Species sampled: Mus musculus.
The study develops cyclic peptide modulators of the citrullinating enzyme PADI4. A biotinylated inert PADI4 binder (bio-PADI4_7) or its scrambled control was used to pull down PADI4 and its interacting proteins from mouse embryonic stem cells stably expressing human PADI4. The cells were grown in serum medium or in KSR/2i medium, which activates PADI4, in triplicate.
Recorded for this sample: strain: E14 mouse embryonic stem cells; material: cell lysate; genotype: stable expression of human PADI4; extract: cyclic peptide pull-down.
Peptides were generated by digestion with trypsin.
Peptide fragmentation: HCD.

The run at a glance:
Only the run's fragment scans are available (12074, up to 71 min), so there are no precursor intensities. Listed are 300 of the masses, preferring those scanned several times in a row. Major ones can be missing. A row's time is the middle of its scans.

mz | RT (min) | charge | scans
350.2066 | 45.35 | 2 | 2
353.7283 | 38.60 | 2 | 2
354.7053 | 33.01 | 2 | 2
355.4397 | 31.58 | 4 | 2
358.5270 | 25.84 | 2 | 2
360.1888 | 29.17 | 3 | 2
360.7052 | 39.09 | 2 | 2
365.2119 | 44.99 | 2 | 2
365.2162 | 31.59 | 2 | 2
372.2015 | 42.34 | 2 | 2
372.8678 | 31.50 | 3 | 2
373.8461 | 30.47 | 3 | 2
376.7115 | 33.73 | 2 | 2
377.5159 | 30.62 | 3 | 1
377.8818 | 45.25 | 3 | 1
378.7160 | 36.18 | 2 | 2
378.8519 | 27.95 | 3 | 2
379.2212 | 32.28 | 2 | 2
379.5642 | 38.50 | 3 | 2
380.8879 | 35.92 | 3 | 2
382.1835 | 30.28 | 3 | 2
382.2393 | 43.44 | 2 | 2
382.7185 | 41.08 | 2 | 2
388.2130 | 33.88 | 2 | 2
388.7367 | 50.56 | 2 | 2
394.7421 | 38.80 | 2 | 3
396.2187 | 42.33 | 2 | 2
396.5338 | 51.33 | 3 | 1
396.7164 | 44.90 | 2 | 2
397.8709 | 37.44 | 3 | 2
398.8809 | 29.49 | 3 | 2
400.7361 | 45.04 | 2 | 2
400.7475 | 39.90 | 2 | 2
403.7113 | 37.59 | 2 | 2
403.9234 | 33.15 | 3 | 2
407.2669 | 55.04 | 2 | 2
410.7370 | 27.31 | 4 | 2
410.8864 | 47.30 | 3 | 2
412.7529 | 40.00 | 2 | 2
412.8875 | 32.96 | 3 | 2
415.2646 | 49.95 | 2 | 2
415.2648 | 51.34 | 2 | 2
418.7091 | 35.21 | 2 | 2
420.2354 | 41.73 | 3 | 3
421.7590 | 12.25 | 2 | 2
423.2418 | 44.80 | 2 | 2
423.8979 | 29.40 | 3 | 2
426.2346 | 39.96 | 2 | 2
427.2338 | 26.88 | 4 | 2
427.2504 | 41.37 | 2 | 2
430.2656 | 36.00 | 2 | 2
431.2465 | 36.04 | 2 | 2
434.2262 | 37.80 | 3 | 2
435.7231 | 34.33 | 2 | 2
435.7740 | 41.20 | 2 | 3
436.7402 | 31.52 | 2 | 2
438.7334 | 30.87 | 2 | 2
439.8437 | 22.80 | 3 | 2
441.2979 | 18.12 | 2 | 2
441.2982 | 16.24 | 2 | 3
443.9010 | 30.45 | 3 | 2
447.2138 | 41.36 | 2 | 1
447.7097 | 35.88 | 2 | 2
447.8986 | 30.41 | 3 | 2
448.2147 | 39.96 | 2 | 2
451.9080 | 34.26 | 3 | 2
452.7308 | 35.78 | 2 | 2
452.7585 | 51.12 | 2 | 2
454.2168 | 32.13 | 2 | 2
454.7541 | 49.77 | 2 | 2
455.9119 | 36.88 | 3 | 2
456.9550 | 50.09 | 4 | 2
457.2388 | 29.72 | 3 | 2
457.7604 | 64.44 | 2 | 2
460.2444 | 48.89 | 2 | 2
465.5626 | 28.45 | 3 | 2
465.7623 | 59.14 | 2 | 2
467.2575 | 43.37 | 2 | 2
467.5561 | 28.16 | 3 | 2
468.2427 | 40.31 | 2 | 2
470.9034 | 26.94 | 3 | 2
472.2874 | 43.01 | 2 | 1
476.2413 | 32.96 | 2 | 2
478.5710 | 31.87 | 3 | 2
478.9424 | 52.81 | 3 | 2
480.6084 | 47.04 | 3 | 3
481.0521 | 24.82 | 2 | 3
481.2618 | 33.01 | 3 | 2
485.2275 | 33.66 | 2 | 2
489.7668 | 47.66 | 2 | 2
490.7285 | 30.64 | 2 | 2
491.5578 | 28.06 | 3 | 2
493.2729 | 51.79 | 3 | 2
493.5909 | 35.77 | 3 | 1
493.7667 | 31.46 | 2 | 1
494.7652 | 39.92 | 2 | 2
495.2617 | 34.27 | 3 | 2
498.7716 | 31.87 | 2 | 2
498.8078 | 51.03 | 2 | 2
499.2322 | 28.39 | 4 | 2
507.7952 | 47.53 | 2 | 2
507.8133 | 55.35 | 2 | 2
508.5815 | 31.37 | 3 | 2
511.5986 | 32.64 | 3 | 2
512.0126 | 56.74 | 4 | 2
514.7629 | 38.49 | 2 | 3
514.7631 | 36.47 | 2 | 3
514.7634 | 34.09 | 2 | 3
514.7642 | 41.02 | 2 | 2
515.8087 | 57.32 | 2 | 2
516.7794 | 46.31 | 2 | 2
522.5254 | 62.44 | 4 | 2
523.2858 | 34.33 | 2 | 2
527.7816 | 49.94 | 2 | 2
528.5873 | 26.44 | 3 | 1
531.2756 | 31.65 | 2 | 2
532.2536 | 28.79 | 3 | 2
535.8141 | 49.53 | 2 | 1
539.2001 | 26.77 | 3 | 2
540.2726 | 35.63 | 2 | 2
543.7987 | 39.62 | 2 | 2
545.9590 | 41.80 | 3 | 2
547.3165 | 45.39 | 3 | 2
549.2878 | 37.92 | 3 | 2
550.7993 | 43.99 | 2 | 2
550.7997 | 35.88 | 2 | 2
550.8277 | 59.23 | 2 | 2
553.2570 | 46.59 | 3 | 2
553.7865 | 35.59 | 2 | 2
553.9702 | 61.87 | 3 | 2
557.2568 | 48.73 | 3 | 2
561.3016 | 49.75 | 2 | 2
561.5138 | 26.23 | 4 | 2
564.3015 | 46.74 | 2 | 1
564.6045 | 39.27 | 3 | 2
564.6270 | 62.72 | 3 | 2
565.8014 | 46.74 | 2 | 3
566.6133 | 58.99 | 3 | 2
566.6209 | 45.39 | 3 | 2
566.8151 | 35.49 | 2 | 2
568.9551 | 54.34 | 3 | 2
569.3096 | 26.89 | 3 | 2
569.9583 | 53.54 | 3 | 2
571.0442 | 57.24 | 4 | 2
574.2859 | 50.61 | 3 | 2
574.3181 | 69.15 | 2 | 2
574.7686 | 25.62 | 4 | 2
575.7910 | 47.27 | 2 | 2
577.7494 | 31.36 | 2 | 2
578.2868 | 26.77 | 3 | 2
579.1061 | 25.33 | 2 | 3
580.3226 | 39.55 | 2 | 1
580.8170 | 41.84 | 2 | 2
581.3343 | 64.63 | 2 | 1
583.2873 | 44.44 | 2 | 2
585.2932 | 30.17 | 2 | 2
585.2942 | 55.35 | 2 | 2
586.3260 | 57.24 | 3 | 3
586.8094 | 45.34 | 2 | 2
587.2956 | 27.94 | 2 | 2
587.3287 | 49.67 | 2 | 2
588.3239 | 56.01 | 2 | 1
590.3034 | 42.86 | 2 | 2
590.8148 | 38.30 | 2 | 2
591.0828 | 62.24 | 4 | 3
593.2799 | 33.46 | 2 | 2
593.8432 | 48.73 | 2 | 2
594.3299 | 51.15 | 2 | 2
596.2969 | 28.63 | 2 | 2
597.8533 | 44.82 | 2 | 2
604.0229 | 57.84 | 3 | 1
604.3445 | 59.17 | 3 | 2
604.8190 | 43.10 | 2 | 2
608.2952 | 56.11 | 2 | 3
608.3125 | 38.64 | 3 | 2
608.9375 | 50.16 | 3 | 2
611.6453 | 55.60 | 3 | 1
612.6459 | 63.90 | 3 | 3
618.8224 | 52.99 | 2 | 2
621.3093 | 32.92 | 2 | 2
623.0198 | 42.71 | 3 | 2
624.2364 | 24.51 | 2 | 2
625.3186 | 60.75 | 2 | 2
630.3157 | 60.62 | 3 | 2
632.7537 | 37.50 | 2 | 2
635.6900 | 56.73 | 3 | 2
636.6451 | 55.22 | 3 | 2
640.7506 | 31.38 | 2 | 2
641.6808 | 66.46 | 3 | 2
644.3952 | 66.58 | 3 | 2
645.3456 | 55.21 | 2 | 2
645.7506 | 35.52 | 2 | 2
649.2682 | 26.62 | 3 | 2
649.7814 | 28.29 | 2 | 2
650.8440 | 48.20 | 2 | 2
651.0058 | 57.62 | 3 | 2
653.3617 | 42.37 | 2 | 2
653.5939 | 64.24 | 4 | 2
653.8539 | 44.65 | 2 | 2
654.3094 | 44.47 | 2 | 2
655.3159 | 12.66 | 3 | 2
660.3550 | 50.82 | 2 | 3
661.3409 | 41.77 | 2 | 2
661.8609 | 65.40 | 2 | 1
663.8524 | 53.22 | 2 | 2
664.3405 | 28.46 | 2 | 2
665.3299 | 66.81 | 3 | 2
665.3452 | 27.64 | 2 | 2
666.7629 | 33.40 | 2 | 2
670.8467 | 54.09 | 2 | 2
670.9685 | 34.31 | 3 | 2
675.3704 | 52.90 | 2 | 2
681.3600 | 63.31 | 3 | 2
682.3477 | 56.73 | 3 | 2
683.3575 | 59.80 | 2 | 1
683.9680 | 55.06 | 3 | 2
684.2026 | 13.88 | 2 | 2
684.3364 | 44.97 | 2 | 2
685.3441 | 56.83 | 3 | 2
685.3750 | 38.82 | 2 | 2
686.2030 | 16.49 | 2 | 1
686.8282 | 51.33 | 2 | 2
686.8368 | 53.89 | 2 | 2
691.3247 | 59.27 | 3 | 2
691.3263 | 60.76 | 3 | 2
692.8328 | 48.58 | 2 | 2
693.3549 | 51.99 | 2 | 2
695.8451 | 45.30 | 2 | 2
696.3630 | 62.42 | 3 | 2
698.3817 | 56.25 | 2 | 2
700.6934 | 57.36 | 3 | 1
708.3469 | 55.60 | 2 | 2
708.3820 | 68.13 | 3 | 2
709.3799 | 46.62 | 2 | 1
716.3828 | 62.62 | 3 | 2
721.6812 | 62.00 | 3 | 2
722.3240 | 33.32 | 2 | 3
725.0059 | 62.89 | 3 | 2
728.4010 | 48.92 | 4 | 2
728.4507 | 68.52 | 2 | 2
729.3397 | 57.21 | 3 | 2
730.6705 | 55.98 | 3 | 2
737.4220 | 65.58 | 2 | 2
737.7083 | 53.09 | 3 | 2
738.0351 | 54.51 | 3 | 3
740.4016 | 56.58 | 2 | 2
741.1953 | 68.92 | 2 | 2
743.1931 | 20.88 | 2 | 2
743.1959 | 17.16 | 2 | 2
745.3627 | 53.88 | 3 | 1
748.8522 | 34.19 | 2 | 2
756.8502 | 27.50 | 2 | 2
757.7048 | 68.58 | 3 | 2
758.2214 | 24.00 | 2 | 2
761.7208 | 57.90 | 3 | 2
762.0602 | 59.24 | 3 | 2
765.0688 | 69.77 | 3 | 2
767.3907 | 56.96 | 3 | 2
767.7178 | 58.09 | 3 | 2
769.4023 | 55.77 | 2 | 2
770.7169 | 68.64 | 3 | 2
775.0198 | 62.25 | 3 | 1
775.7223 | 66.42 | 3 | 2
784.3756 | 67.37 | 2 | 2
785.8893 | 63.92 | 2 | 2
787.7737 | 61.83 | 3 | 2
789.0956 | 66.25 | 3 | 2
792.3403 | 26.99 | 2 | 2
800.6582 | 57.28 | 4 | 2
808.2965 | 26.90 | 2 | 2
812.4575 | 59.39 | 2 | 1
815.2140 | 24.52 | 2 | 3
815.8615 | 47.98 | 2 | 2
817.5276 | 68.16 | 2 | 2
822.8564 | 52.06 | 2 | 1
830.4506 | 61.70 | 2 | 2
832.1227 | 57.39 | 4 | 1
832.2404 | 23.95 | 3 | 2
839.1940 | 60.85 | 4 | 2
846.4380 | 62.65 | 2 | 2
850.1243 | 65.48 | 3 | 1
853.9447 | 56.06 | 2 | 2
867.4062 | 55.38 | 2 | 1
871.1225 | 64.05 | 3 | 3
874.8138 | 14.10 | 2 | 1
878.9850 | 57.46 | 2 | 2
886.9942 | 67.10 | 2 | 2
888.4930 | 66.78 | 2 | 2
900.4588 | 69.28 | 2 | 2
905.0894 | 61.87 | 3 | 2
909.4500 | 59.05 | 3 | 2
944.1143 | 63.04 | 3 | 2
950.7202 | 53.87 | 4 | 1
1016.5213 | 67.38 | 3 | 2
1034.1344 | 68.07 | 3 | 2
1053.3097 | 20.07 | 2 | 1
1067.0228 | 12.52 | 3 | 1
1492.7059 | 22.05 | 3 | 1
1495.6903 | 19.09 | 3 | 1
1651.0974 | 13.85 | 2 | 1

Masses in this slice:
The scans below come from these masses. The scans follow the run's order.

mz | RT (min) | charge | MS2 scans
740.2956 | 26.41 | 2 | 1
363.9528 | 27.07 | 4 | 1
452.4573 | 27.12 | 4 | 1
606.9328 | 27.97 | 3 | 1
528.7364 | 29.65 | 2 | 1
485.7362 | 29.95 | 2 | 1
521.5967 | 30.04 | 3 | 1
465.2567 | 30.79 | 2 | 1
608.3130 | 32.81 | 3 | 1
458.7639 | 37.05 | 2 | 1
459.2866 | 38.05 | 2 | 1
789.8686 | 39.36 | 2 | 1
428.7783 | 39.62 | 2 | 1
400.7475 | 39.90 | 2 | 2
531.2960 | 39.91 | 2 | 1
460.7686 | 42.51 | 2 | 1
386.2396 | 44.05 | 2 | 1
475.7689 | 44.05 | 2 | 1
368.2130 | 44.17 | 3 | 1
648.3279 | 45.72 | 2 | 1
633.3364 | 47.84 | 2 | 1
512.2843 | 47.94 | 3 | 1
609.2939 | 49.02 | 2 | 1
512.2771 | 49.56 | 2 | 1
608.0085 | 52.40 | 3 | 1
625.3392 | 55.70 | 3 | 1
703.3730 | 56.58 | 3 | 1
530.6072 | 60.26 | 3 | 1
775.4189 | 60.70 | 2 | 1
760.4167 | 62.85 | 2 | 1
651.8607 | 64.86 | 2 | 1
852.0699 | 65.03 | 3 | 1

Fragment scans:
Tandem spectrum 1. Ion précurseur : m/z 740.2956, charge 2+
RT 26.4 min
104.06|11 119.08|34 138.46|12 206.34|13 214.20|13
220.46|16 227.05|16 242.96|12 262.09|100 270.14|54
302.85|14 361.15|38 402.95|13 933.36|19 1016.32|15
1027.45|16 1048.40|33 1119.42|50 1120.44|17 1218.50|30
Possible identities:
1. C[Carbamidomethyl]TC[Carbamidomethyl]DEAPDLENR (60%)
2. another sequence or form (40%)
Explained peaks: b2+ = 262.09, y10+ = 1218.50

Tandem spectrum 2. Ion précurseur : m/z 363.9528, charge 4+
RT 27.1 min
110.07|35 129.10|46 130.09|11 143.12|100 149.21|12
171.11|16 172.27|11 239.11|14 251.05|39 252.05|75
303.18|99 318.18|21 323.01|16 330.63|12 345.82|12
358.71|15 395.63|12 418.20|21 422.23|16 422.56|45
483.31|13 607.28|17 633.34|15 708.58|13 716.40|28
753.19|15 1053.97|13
Possible identities:
1. AVQTTHVGLKDQR (90%)
Explained peaks: imm(H) = 110.07, a2+ = 143.12, b2+ = 171.11, int. TH = 239.11, y2+ = 303.18, y8+++ = 318.18, y6++ = 358.71, y3+ = 418.20, y11-NH3++ = 633.34, y6+ = 716.40

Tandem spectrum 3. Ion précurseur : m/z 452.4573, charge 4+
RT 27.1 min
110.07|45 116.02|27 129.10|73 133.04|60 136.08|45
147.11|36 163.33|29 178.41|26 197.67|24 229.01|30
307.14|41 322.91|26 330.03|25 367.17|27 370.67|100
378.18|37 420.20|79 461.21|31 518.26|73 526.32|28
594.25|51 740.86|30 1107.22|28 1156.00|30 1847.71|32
Possible identities:
1. KGSGGSEHVLTC[Carbamidomethyl]DTAC[Carbamidomethyl]K (90%)
Explained peaks: imm(H) = 110.07, y1-H2O+ = 129.10, imm(C(cam)) = 133.04, y1+ = 147.11, y2+ = 307.14, b8++ = 370.67, y3+ = 378.18, b9++ = 420.20, y4-H2O+ = 461.21, b11-H2O++ = 518.26, y5+ = 594.25

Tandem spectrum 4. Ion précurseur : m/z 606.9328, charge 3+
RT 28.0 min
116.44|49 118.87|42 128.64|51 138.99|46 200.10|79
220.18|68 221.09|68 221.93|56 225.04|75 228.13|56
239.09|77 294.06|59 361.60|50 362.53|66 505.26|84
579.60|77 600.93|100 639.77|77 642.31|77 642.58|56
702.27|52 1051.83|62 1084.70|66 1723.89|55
Possible identities:
1. QAVQNGDM[Oxidation]ETSHGIC[Carbamidomethyl]R (90%)
Explained peaks: b2+ = 200.10, y4+ = 505.26, p-H2O+++ = 600.93, y11++ = 639.77, y5+ = 642.31

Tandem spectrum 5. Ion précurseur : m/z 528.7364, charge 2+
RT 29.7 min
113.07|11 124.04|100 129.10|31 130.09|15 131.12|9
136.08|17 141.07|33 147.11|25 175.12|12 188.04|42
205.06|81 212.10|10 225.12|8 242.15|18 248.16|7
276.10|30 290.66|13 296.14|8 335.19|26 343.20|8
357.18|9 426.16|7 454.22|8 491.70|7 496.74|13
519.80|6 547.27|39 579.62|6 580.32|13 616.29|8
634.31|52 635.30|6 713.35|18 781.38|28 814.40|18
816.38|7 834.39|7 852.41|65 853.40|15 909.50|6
Possible identities:
1. GM[Oxidation]AFSPDSTK (99%)
Explained peaks: y1-H2O+ = 129.10, y1-NH3+ = 130.09, b2-CH4SO+ = 141.07, y1+ = 147.11, b2+ = 205.06, b3-CH4SO+ = 212.10, y2+ = 248.16, b3+ = 276.10, y3+ = 335.19, p-CH4SO++ = 496.74, y5+ = 547.27, y6-H2O+ = 616.29, y6+ = 634.31, y7+ = 781.38, y8+ = 852.41

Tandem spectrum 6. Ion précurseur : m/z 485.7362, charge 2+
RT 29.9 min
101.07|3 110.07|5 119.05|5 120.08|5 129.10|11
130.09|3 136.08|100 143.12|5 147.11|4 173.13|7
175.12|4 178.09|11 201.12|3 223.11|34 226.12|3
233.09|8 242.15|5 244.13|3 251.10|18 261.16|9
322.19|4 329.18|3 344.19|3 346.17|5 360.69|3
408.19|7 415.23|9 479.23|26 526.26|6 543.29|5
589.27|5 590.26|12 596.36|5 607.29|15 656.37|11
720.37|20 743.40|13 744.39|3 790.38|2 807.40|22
Possible identities:
1. YSLQAM[Oxidation]NK (99%)
Explained peaks: imm(Q) = 101.07, y1-H2O+ = 129.10, y1-NH3+ = 130.09, imm(Y) = 136.08, y1+ = 147.11, int. SL-CO = 173.13, int. SL = 201.12, a2+ = 223.11, b2-H2O+ = 233.09, int. LQ = 242.15, y2-NH3+ = 244.13, b2+ = 251.10, y2+ = 261.16, int. SLQ = 329.18, y3-CH4SO+ = 344.19, b3-H2O+ = 346.17, y6++ = 360.69, y3+ = 408.19, y4-CH4SO+ = 415.23, y4+ = 479.23, y5-CH4SO+ = 543.29, y5-NH3+ = 590.26, y5+ = 607.29, y6-CH4SO+ = 656.37, y6+ = 720.37, y7-CH4SO+ = 743.40, y7-NH3+ = 790.38, y7+ = 807.40

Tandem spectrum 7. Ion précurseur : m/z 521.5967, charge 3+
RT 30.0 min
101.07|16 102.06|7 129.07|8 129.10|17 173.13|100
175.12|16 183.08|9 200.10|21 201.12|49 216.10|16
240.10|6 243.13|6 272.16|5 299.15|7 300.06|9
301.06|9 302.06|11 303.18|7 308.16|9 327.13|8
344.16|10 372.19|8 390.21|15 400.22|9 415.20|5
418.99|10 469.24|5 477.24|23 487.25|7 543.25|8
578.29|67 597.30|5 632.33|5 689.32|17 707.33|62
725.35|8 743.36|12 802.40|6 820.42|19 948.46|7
Possible identities:
1. TVAQSQQLETSSQR (99%)
Explained peaks: imm(Q) = 101.07, imm(E) = 102.06, a2+ = 173.13, y1+ = 175.12, int. AQ = 200.10, b2+ = 201.12, int. QS = 216.10, int. LE = 243.13, b3+ = 272.16, y2+ = 303.18, int. QSQ = 344.16, y3+ = 390.21, b4+ = 400.22, int. AQSQ = 415.20, b5-H2O+ = 469.24, y4+ = 477.24, b5+ = 487.25, y5+ = 578.29, b6-H2O+ = 597.30, y6-H2O+ = 689.32, y6+ = 707.33, b7-H2O+ = 725.35, b7+ = 743.36, y7-H2O+ = 802.40, y7+ = 820.42, y8+ = 948.46

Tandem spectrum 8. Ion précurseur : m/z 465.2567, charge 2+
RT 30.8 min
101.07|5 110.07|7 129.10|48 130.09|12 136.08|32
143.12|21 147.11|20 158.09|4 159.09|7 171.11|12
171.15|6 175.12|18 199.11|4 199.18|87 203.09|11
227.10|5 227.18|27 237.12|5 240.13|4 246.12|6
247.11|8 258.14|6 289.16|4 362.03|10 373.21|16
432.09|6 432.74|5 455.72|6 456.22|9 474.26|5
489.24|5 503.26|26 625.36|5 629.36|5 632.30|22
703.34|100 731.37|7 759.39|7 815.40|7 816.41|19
Possible identities:
1. LLAEAQER (99%)
Explained peaks: imm(Q) = 101.07, y1-NH3+ = 158.09, y1+ = 175.12, a2+ = 199.18, b2+ = 227.18, y4+ = 503.26, y5+ = 632.30, y6+ = 703.34, y7+ = 816.41

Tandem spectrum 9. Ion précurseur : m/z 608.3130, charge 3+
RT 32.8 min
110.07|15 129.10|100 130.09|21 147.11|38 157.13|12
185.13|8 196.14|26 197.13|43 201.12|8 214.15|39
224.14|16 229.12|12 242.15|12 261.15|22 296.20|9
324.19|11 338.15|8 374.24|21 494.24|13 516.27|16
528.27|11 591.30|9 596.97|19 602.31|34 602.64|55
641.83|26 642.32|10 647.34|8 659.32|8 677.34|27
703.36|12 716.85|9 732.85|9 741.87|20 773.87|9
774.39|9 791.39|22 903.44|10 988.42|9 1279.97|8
Possible identities:
1. QLVEAHEQGKDVDLNK (99%)
Explained peaks: imm(H) = 110.07, y1-H2O+ = 129.10, y1-NH3+ = 130.09, y1+ = 147.11, int. VE-CO = 201.12, a2+ = 214.15, b2-H2O+ = 224.14, int. VE = 229.12, b2+ = 242.15, y2+ = 261.15, b3-NH3+ = 324.19, int. EAH = 338.15, y3+ = 374.24, p-H2O+++ = 602.31, p-NH3+++ = 602.64, y11++ = 641.83, b12-NH3++ = 659.32, y12++ = 677.34, y6+ = 703.36, b13-NH3++ = 716.85, y13-H2O++ = 732.85, y13++ = 741.87, y14++ = 791.39

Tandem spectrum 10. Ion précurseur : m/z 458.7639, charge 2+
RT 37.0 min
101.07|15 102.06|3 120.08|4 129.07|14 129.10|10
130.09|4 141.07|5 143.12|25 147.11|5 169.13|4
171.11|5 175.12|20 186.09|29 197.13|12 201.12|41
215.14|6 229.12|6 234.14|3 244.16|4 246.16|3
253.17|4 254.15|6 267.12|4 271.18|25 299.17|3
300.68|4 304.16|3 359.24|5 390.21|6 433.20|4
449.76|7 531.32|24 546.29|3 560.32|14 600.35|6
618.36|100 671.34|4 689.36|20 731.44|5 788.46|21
Possible identities:
1. GAGLSATIAR (99%)
Explained peaks: a2+ = 101.07, b2+ = 129.07, int. GL-CO = 143.12, int. GL = 171.11, y1+ = 175.12, b3+ = 186.09, int. TI-H2O = 197.13, int. LS = 201.12, int. TI = 215.14, y2+ = 246.16, a4+ = 271.18, b4+ = 299.17, y6-H2O++ = 300.68, y3+ = 359.24, p-H2O++ = 449.76, y5+ = 531.32, y6-H2O+ = 600.35, y6+ = 618.36, y7+ = 731.44, y8+ = 788.46

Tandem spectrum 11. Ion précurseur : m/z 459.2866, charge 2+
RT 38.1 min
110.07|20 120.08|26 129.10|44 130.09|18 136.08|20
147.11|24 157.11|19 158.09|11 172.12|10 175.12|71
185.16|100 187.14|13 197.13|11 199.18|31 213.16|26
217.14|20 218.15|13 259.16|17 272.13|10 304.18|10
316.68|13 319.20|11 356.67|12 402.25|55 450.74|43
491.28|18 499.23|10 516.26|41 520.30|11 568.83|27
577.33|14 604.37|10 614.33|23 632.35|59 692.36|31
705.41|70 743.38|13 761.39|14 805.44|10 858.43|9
Possible identities:
1. LVTLTATAK (99%)
Explained peaks: y1-H2O+ = 129.10, y1-NH3+ = 130.09, y1+ = 147.11, a2+ = 185.16, b2+ = 213.16, y2+ = 218.15, y3+ = 319.20, y5+ = 491.28, y6+ = 604.37, y7+ = 705.41

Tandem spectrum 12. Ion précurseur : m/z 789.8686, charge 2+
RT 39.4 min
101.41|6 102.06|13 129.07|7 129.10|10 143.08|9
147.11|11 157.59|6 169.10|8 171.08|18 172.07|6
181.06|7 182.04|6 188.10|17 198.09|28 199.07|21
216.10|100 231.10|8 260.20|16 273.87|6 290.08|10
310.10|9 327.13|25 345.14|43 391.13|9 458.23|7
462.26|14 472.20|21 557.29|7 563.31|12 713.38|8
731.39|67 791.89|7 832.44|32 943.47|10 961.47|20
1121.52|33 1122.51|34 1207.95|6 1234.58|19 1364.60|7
Possible identities:
1. NTELC[Carbamidomethyl]ETPATSDIK (99%)
Explained peaks: imm(E) = 102.06, y1-H2O+ = 129.10, y1+ = 147.11, int. PA = 169.10, a2+ = 188.10, b2-H2O+ = 198.09, b2-NH3+ = 199.07, b2+ = 216.10, int. TE = 231.10, y2+ = 260.20, int. C[Carbamidomethyl]E = 290.08, b3-H2O+ = 327.13, b3+ = 345.14, int. C[Carbamidomethyl]ET = 391.13, b4+ = 458.23, y4+ = 462.26, int. PATSD = 472.20, y5+ = 563.31, y7-H2O+ = 713.38, y7+ = 731.39, y8+ = 832.44, y9-H2O+ = 943.47, y9+ = 961.47, y10+ = 1121.52, y10+ iso1 = 1122.51, y11+ = 1234.58

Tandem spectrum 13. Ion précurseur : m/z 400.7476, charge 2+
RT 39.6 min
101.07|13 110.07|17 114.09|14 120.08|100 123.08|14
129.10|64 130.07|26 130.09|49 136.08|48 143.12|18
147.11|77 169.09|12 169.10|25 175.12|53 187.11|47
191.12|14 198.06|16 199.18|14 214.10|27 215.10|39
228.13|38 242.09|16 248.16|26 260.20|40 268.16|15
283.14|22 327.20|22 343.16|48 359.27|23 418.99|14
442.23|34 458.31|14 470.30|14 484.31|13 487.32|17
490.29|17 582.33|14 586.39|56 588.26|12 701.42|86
Possible identities:
1. VDVQVLK (99%)
Explained peaks: imm(Q) = 101.07, y1-H2O+ = 129.10, y1-NH3+ = 130.09, y1+ = 147.11, a2+ = 187.11, b2+ = 215.10, y2+ = 260.20, int. VQV = 327.20, int. DVQ = 343.16, b4+ = 442.23, y4-NH3+ = 470.30, y4+ = 487.32, y5+ = 586.39, y6+ = 701.42

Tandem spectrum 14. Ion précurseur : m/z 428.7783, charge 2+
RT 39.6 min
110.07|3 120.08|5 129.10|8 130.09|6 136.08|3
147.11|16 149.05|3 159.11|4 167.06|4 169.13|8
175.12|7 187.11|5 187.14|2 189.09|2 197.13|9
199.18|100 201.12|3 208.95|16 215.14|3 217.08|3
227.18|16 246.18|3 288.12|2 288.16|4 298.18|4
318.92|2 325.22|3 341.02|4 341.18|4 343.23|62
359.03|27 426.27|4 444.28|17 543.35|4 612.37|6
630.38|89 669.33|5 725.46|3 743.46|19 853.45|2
Possible identities:
1. IISVTPVK (99%)
Explained peaks: y1-H2O+ = 129.10, y1-NH3+ = 130.09, y1+ = 147.11, int. SV-CO = 159.11, int. PV-CO = 169.13, int. SV = 187.11, int. PV = 197.13, a2+ = 199.18, int. IS = 201.12, b2+ = 227.18, y2+ = 246.18, int. SVT = 288.16, int. VTP = 298.18, y3-H2O+ = 325.22, y3+ = 343.23, y4-H2O+ = 426.27, y4+ = 444.28, y5+ = 543.35, y6-H2O+ = 612.37, y6+ = 630.38, y7-H2O+ = 725.46, y7+ = 743.46

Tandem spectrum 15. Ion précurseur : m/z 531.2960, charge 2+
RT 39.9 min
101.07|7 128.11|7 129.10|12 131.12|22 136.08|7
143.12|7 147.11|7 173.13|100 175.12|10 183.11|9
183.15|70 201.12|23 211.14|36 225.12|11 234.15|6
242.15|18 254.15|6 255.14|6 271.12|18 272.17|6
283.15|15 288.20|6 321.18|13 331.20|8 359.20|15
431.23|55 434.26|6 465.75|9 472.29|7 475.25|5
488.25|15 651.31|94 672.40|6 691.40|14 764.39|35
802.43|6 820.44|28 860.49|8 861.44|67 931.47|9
Possible identities:
1. LQEGSLLSSK (99%)
Explained peaks: imm(Q) = 101.07, y1-H2O+ = 129.10, y1+ = 147.11, b2-NH3+ = 225.12, y2+ = 234.15, b2+ = 242.15, y3+ = 321.18, y4+ = 434.26, y9-H2O++ = 465.75, y7+ = 691.40, y8-H2O+ = 802.43, y8+ = 820.44, y9-NH3+ = 931.47

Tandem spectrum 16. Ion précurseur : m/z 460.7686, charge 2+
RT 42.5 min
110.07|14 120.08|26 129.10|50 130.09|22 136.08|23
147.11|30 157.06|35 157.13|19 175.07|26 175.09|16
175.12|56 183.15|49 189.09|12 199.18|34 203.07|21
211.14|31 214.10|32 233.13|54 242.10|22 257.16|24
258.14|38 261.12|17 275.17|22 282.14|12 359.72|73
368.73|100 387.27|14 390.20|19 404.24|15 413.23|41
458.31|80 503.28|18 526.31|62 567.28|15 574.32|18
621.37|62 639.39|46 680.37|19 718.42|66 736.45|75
Possible identities:
1. [Acetyl]-AAPLLHTR (99%)
Explained peaks: imm(H) = 110.07, y1+ = 175.12, int. PL-CO = 183.15, int. PL = 211.14, b3+ = 282.14, y6++ = 368.73, y7++ = 404.24, y3+ = 413.23, y4+ = 526.31, y5+ = 639.39, y6+ = 736.45

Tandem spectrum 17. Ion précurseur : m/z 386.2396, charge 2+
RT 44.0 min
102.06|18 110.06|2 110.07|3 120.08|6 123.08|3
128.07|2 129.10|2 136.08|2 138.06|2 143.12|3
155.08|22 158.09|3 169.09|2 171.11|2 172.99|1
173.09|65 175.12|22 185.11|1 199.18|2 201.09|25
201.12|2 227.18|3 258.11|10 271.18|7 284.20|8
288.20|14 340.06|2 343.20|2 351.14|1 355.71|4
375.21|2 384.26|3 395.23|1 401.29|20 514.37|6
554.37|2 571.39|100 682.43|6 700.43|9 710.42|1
Possible identities:
1. AEGLLLR (99%)
Explained peaks: imm(E) = 102.06, int. GL-CO = 143.12, y1-NH3+ = 158.09, int. GL = 171.11, a2+ = 173.09, y1+ = 175.12, int. LL-CO = 199.18, b2+ = 201.09, int. LL = 227.18, b3+ = 258.11, y2-NH3+ = 271.18, int. GLL = 284.20, y2+ = 288.20, y3-NH3+ = 384.26, y3+ = 401.29, y4+ = 514.37, y5-NH3+ = 554.37, y5+ = 571.39, y6-H2O+ = 682.43, y6+ = 700.43

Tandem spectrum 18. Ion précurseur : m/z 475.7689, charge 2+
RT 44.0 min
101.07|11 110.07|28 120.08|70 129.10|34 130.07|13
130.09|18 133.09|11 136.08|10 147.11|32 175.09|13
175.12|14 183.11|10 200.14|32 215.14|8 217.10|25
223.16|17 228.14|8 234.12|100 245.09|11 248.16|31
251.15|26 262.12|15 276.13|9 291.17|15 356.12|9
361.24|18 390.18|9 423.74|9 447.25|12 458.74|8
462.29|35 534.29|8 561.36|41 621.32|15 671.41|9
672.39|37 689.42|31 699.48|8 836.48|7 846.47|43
Possible identities:
1. NFQVTLTK (99%)
Explained peaks: imm(Q) = 101.07, imm(F) = 120.08, y1-H2O+ = 129.10, y1-NH3+ = 130.09, y1+ = 147.11, int. QV-CO = 200.14, int. TL = 215.14, int. QV = 228.14, a2+ = 234.12, b2-NH3+ = 245.09, y2+ = 248.16, b2+ = 262.12, int. FQ = 276.13, y3+ = 361.24, b3+ = 390.18, y4+ = 462.29, y5+ = 561.36, y6-H2O+ = 671.41, y6-NH3+ = 672.39, y6+ = 689.42, y7+ = 836.48

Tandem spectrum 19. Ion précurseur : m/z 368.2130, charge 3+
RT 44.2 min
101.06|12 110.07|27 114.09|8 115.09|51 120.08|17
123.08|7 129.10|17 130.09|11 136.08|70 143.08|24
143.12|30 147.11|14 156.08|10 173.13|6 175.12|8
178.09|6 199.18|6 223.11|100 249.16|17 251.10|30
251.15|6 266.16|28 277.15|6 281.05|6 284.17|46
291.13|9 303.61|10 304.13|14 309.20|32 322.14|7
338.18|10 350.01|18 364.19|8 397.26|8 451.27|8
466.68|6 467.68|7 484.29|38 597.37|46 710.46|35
Possible identities:
1. AASYLLSIHK (99%)
Explained peaks: imm(H) = 110.07, a2+ = 115.09, y1-H2O+ = 129.10, y1-NH3+ = 130.09, imm(Y) = 136.08, b2+ = 143.08, y1+ = 147.11, int. SY-CO = 223.11, int. YL-CO = 249.16, int. SY = 251.10, y2-H2O+ = 266.16, int. YL = 277.15, y2+ = 284.17, int. ASY-H2O = 304.13, int. ASY = 322.14, int. SIH = 338.18, int. SYL = 364.19, y3+ = 397.26, int. LSIH = 451.27, y4+ = 484.29, y5+ = 597.37, y6+ = 710.46

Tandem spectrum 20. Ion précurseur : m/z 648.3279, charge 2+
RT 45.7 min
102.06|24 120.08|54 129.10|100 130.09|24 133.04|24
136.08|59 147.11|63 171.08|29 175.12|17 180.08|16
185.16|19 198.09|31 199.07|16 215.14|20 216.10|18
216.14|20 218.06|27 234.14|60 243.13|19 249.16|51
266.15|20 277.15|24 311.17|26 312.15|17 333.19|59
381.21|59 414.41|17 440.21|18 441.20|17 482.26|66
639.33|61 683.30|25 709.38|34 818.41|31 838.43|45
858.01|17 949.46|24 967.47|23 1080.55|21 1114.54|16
Possible identities:
1. QSLEENITFSK (99%)
Explained peaks: imm(E) = 102.06, imm(F) = 120.08, y1-H2O+ = 129.10, y1-NH3+ = 130.09, y1+ = 147.11, b2-H2O+ = 198.09, b2-NH3+ = 199.07, int. IT = 215.14, b2+ = 216.10, y2-H2O+ = 216.14, y2+ = 234.14, int. LE = 243.13, b3-H2O+ = 311.17, b3-NH3+ = 312.15, y3+ = 381.21, b4-H2O+ = 440.21, b4-NH3+ = 441.20, y4+ = 482.26, p-H2O++ = 639.33, b6-H2O+ = 683.30, y6+ = 709.38, y7+ = 838.43, y8-H2O+ = 949.46, y8+ = 967.47, y9+ = 1080.55

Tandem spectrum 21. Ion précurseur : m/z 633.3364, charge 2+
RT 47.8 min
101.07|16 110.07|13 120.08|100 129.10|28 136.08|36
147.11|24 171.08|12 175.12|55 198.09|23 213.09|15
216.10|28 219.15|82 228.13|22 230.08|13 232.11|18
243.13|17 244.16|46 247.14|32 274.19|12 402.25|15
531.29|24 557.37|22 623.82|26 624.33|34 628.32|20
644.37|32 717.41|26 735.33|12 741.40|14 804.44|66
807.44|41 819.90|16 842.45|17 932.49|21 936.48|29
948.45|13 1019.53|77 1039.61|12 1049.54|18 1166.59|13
Possible identities:
1. VFSQSC[Carbamidomethyl]GLLVR (99%)
Explained peaks: imm(Q) = 101.07, imm(F) = 120.08, y1+ = 175.12, int. SQ-H2O = 198.09, int. SQ = 216.10, a2+ = 219.15, b2+ = 247.14, y2+ = 274.19, y5+ = 557.37, p-H2O++ = 624.33, y6+ = 717.41, y7+ = 804.44, y8+ = 932.49, y9+ = 1019.53, y10+ = 1166.59

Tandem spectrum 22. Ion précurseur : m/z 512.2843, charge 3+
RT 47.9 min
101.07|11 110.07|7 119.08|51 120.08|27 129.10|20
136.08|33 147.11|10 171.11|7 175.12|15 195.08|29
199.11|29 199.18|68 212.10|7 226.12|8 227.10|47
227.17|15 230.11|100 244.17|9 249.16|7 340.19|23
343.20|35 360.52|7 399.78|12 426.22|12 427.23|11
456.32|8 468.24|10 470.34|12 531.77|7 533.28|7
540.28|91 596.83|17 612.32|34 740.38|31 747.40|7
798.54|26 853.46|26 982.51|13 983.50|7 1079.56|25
Possible identities:
1. TQLLPELQVSHNR (99%)
Explained peaks: imm(Q) = 101.07, imm(H) = 110.07, y1+ = 175.12, int. PE-CO = 199.11, int. LL-CO = 199.18, b2-H2O+ = 212.10, int. PE = 227.10, int. LL = 227.17, b2+ = 230.11, int. LPE = 340.19, b3+ = 343.20, y3+ = 426.22, y7++ = 427.23, int. PELQ = 468.24, y9-NH3++ = 531.77, y9++ = 540.28, y10++ = 596.83, y5+ = 612.32, y6+ = 740.38, y7+ = 853.46, y8+ = 982.51, y9+ = 1079.56

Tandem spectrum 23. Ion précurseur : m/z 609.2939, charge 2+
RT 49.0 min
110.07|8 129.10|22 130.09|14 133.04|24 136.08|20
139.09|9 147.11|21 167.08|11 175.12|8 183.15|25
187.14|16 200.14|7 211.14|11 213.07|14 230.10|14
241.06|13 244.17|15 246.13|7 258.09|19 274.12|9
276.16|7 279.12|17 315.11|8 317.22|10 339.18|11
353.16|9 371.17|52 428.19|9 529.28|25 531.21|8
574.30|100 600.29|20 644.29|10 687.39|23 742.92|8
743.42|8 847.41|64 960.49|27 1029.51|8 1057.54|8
Possible identities:
1. C[Carbamidomethyl]PIC[Carbamidomethyl]IPC[Carbamidomethyl]GLK (99%)
Explained peaks: y1-H2O+ = 129.10, y1-NH3+ = 130.09, a1+ = 133.04, y1+ = 147.11, int. PI-CO = 183.15, int. PI = 211.14, a2+ = 230.10, int. IC[Carbamidomethyl]-CO = 246.13, b2+ = 258.09, int. IC[Carbamidomethyl] = 274.12, int. PC[Carbamidomethyl]G = 315.11, y3+ = 317.22, b3-H2O+ = 353.16, b3+ = 371.17, int. IPC[Carbamidomethyl]G = 428.19, y9++ = 529.28, b4+ = 531.21, y5+ = 574.30, p-H2O++ = 600.29, b5+ = 644.29, y6+ = 687.39, y7+ = 847.41, y8+ = 960.49, y9+ = 1057.54

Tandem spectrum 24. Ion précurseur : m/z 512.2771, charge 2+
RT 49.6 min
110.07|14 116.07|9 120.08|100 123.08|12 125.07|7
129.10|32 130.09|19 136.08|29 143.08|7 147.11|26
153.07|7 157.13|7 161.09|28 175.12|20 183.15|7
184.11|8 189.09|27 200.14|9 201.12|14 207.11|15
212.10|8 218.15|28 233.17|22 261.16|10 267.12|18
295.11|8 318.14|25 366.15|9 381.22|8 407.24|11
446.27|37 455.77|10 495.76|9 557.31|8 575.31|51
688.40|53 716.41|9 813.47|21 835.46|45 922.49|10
Possible identities:
1. TSFLEGTLR (99%)
Explained peaks: imm(F) = 120.08, a2+ = 161.09, y1+ = 175.12, b2+ = 189.09, int. FL-CO = 233.17, int. FL = 261.16, b3-H2O+ = 318.14, y4+ = 446.27, y5-H2O+ = 557.31, y5+ = 575.31, y6+ = 688.40, y7+ = 835.46, y8+ = 922.49

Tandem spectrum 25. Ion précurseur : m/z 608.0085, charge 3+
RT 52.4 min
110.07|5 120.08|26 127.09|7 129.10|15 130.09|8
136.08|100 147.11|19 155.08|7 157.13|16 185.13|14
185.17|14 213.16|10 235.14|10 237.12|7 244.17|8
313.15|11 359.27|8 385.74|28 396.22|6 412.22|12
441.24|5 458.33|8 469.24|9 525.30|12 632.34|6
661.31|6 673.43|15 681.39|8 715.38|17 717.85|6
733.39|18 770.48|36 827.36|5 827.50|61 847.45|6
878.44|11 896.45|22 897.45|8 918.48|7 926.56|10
Possible identities:
1. NKFELTYVGPSQVIVK (99%)
Explained peaks: imm(F) = 120.08, int. GP-CO = 127.09, y1-H2O+ = 129.10, y1-NH3+ = 130.09, imm(Y) = 136.08, y1+ = 147.11, int. GP = 155.08, int. VI-CO = 185.17, int. VI = 213.16, int. PSQ = 313.15, y3+ = 359.27, y7++ = 385.74, int. PSQV = 412.22, y4+ = 458.33, int. PSQVI = 525.30, b5+ = 632.34, y6+ = 673.43, b6-H2O+ = 715.38, b6+ = 733.39, y7+ = 770.48, y8+ = 827.50, b7-H2O+ = 878.44, b7+ = 896.45, y9+ = 926.56

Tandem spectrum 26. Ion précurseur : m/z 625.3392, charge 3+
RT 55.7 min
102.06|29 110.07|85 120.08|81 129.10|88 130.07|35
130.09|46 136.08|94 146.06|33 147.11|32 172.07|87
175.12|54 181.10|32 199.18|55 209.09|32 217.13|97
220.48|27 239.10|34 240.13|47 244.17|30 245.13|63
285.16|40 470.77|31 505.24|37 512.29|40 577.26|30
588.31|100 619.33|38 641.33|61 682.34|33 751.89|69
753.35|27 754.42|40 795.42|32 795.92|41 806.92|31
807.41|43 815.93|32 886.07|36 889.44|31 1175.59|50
Possible identities:
1. GNIIISTPEKW[Dioxidation]DILSR (35%)
2. another sequence or form (65%)
Explained peaks: imm(E) = 102.06, b2+ = 172.07, y1+ = 175.12, y2-NH3+ = 245.13, b3+ = 285.16, y9++ = 588.31, p-H2O+++ = 619.33, y11++ = 682.34, y13++ = 795.42, y13++ iso1 = 795.92, b14++ = 806.92, b14++ iso1 = 807.41, y9+ = 1175.59

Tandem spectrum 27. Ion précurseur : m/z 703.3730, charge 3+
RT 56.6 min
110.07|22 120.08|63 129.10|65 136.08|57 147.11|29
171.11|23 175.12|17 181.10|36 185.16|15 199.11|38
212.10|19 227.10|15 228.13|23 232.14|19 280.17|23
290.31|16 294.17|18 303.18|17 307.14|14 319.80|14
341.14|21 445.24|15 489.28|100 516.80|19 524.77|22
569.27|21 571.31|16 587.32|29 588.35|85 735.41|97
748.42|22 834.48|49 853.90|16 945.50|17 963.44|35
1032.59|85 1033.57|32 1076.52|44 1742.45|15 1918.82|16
Possible identities:
1. IKAEYEGDGIPTVFVSVAGR (90%)
Explained peaks: imm(F) = 120.08, imm(Y) = 136.08, int. GI = 171.11, y1+ = 175.12, int. PT-H2O = 181.10, int. PT = 199.11, int. VAG = 228.13, y2+ = 232.14, b5-H2O++ = 294.17, y3+ = 303.18, int. PTVF = 445.24, y5+ = 489.28, y10++ = 516.80, y6-NH3+ = 571.31, b5-H2O+ = 587.32, y6+ = 588.35, y7+ = 735.41, y8+ = 834.48, b9+ = 963.44, y10+ = 1032.59, b10+ = 1076.52

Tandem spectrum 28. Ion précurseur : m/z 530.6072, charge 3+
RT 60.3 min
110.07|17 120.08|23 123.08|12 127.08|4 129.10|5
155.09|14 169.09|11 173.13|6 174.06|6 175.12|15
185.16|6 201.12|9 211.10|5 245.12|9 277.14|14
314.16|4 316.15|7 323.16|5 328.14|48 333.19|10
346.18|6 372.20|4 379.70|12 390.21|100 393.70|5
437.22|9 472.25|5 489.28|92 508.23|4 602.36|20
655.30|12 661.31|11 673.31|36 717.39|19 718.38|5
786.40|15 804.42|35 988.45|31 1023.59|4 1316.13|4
Possible identities:
1. HW[Trp->Kynurenin]PTFISDIVGASR (90%)
Explained peaks: imm(H) = 110.07, imm(F) = 120.08, int. IS-CO = 173.13, y1+ = 175.12, int. IS = 201.12, y2-NH3+ = 245.12, int. ISD = 316.15, b2+ = 328.14, y3+ = 333.19, int. PTF = 346.18, y4-H2O+ = 372.20, y4+ = 390.21, b6++ = 393.70, b7++ = 437.22, y5-NH3+ = 472.25, y5+ = 489.28, b4-H2O+ = 508.23, y6+ = 602.36, b5-H2O+ = 655.30, b5+ = 673.31, y7+ = 717.39, b6+ = 786.40, y8+ = 804.42, b8+ = 988.45

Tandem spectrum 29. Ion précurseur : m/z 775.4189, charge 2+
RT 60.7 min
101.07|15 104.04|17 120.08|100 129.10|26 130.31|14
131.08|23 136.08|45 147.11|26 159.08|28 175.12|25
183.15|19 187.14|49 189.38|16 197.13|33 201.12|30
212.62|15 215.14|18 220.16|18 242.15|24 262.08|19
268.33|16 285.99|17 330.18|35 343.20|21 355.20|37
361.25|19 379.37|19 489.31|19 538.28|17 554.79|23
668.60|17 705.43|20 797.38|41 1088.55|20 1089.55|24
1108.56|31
Possible identities: unassigned

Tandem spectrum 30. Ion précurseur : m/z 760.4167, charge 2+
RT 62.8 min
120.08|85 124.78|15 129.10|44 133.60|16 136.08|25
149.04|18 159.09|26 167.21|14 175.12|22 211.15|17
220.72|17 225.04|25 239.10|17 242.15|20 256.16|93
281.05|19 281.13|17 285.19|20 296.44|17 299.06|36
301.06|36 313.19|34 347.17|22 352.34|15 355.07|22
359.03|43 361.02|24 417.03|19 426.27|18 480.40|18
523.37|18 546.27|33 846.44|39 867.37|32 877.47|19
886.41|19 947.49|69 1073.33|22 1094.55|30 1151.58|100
Possible identities:
1. AAILGFTSPVW[Dioxidation]AVR (35%)
2. another sequence or form (65%)
Explained peaks: imm(F) = 120.08, imm(W) = 159.09, y1+ = 175.12, b3+ = 256.16, b5+ = 426.27, y4-NH3+ = 546.27, y7+ = 846.44, y8+ = 947.49, y9+ = 1094.55, y10+ = 1151.58

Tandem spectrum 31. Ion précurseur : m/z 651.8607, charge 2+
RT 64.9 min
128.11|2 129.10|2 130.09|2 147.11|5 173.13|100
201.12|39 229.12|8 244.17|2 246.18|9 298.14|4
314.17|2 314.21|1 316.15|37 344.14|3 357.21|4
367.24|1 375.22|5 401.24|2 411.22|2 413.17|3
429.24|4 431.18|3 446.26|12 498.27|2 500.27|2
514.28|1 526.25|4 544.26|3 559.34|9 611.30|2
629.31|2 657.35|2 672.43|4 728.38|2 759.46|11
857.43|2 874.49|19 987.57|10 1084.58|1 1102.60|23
Possible identities:
1. SLDLDSIIAEVK (99%)
Explained peaks: y1-H2O+ = 129.10, y1-NH3+ = 130.09, y1+ = 147.11, a2+ = 173.13, b2+ = 201.12, int. LD = 229.12, y2+ = 246.18, b3-H2O+ = 298.14, int. IAE = 314.17, int. SII = 314.21, b3+ = 316.15, int. DLD = 344.14, y3-H2O+ = 357.21, y3+ = 375.22, a4+ = 401.24, b4-H2O+ = 411.22, b4+ = 429.24, int. DLDS = 431.18, y4+ = 446.26, b5-H2O+ = 526.25, b5+ = 544.26, y5+ = 559.34, y6+ = 672.43, y7+ = 759.46, y8+ = 874.49, y9+ = 987.57, y10-H2O+ = 1084.58, y10+ = 1102.60

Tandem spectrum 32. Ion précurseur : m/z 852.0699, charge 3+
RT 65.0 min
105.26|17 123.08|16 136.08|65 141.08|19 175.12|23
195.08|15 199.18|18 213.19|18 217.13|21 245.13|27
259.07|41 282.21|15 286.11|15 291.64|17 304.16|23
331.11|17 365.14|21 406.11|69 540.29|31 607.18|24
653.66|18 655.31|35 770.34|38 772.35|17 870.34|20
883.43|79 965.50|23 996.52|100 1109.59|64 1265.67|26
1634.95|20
Possible identities:
1. EM[Oxidation]M[Oxidation]SNPFLGSYGVIILDDVHER (90%)
Explained peaks: imm(Y) = 136.08, y1+ = 175.12, int. PF-CO = 217.13, int. PF = 245.13, b2-H2O+ = 259.07, y2+ = 304.16, int. GSYG = 365.14, b3-H2O+ = 406.11, y4+ = 540.29, b5-H2O+ = 607.18, y5+ = 655.31, y6+ = 770.34, y7+ = 883.43, y17++ = 965.50, y8+ = 996.52, y9+ = 1109.59, y11+ = 1265.67

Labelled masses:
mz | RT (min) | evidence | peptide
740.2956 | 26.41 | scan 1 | C[Carbamidomethyl]TC[Carbamidomethyl]DEAPDLENR (uncertain)
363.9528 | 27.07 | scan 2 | AVQTTHVGLKDQR
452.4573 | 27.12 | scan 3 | KGSGGSEHVLTC[Carbamidomethyl]DTAC[Carbamidomethyl]K
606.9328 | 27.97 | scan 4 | QAVQNGDM[Oxidation]ETSHGIC[Carbamidomethyl]R
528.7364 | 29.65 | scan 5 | GM[Oxidation]AFSPDSTK
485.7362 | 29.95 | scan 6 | YSLQAM[Oxidation]NK
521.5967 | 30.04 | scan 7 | TVAQSQQLETSSQR
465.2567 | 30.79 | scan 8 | LLAEAQER
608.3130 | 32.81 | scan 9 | QLVEAHEQGKDVDLNK
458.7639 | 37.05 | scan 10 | GAGLSATIAR
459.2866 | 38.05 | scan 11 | LVTLTATAK
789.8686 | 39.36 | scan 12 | NTELC[Carbamidomethyl]ETPATSDIK
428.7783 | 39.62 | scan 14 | IISVTPVK
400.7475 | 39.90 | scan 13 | VDVQVLK
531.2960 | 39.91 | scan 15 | LQEGSLLSSK
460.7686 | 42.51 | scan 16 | [Acetyl]-AAPLLHTR
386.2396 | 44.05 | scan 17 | AEGLLLR
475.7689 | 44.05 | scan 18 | NFQVTLTK
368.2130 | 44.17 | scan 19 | AASYLLSIHK
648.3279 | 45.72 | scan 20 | QSLEENITFSK
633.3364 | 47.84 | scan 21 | VFSQSC[Carbamidomethyl]GLLVR
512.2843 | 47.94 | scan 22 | TQLLPELQVSHNR
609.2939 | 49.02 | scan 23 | C[Carbamidomethyl]PIC[Carbamidomethyl]IPC[Carbamidomethyl]GLK
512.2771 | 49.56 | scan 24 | TSFLEGTLR
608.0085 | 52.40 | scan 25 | NKFELTYVGPSQVIVK
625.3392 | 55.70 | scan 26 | GNIIISTPEKW[Dioxidation]DILSR (only a guess)
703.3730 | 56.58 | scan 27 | IKAEYEGDGIPTVFVSVAGR
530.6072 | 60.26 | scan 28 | HW[Trp->Kynurenin]PTFISDIVGASR
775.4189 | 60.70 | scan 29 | unknown
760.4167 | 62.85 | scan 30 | AAILGFTSPVW[Dioxidation]AVR (only a guess)
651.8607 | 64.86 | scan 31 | SLDLDSIIAEVK
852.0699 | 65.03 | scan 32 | EM[Oxidation]M[Oxidation]SNPFLGSYGVIILDDVHER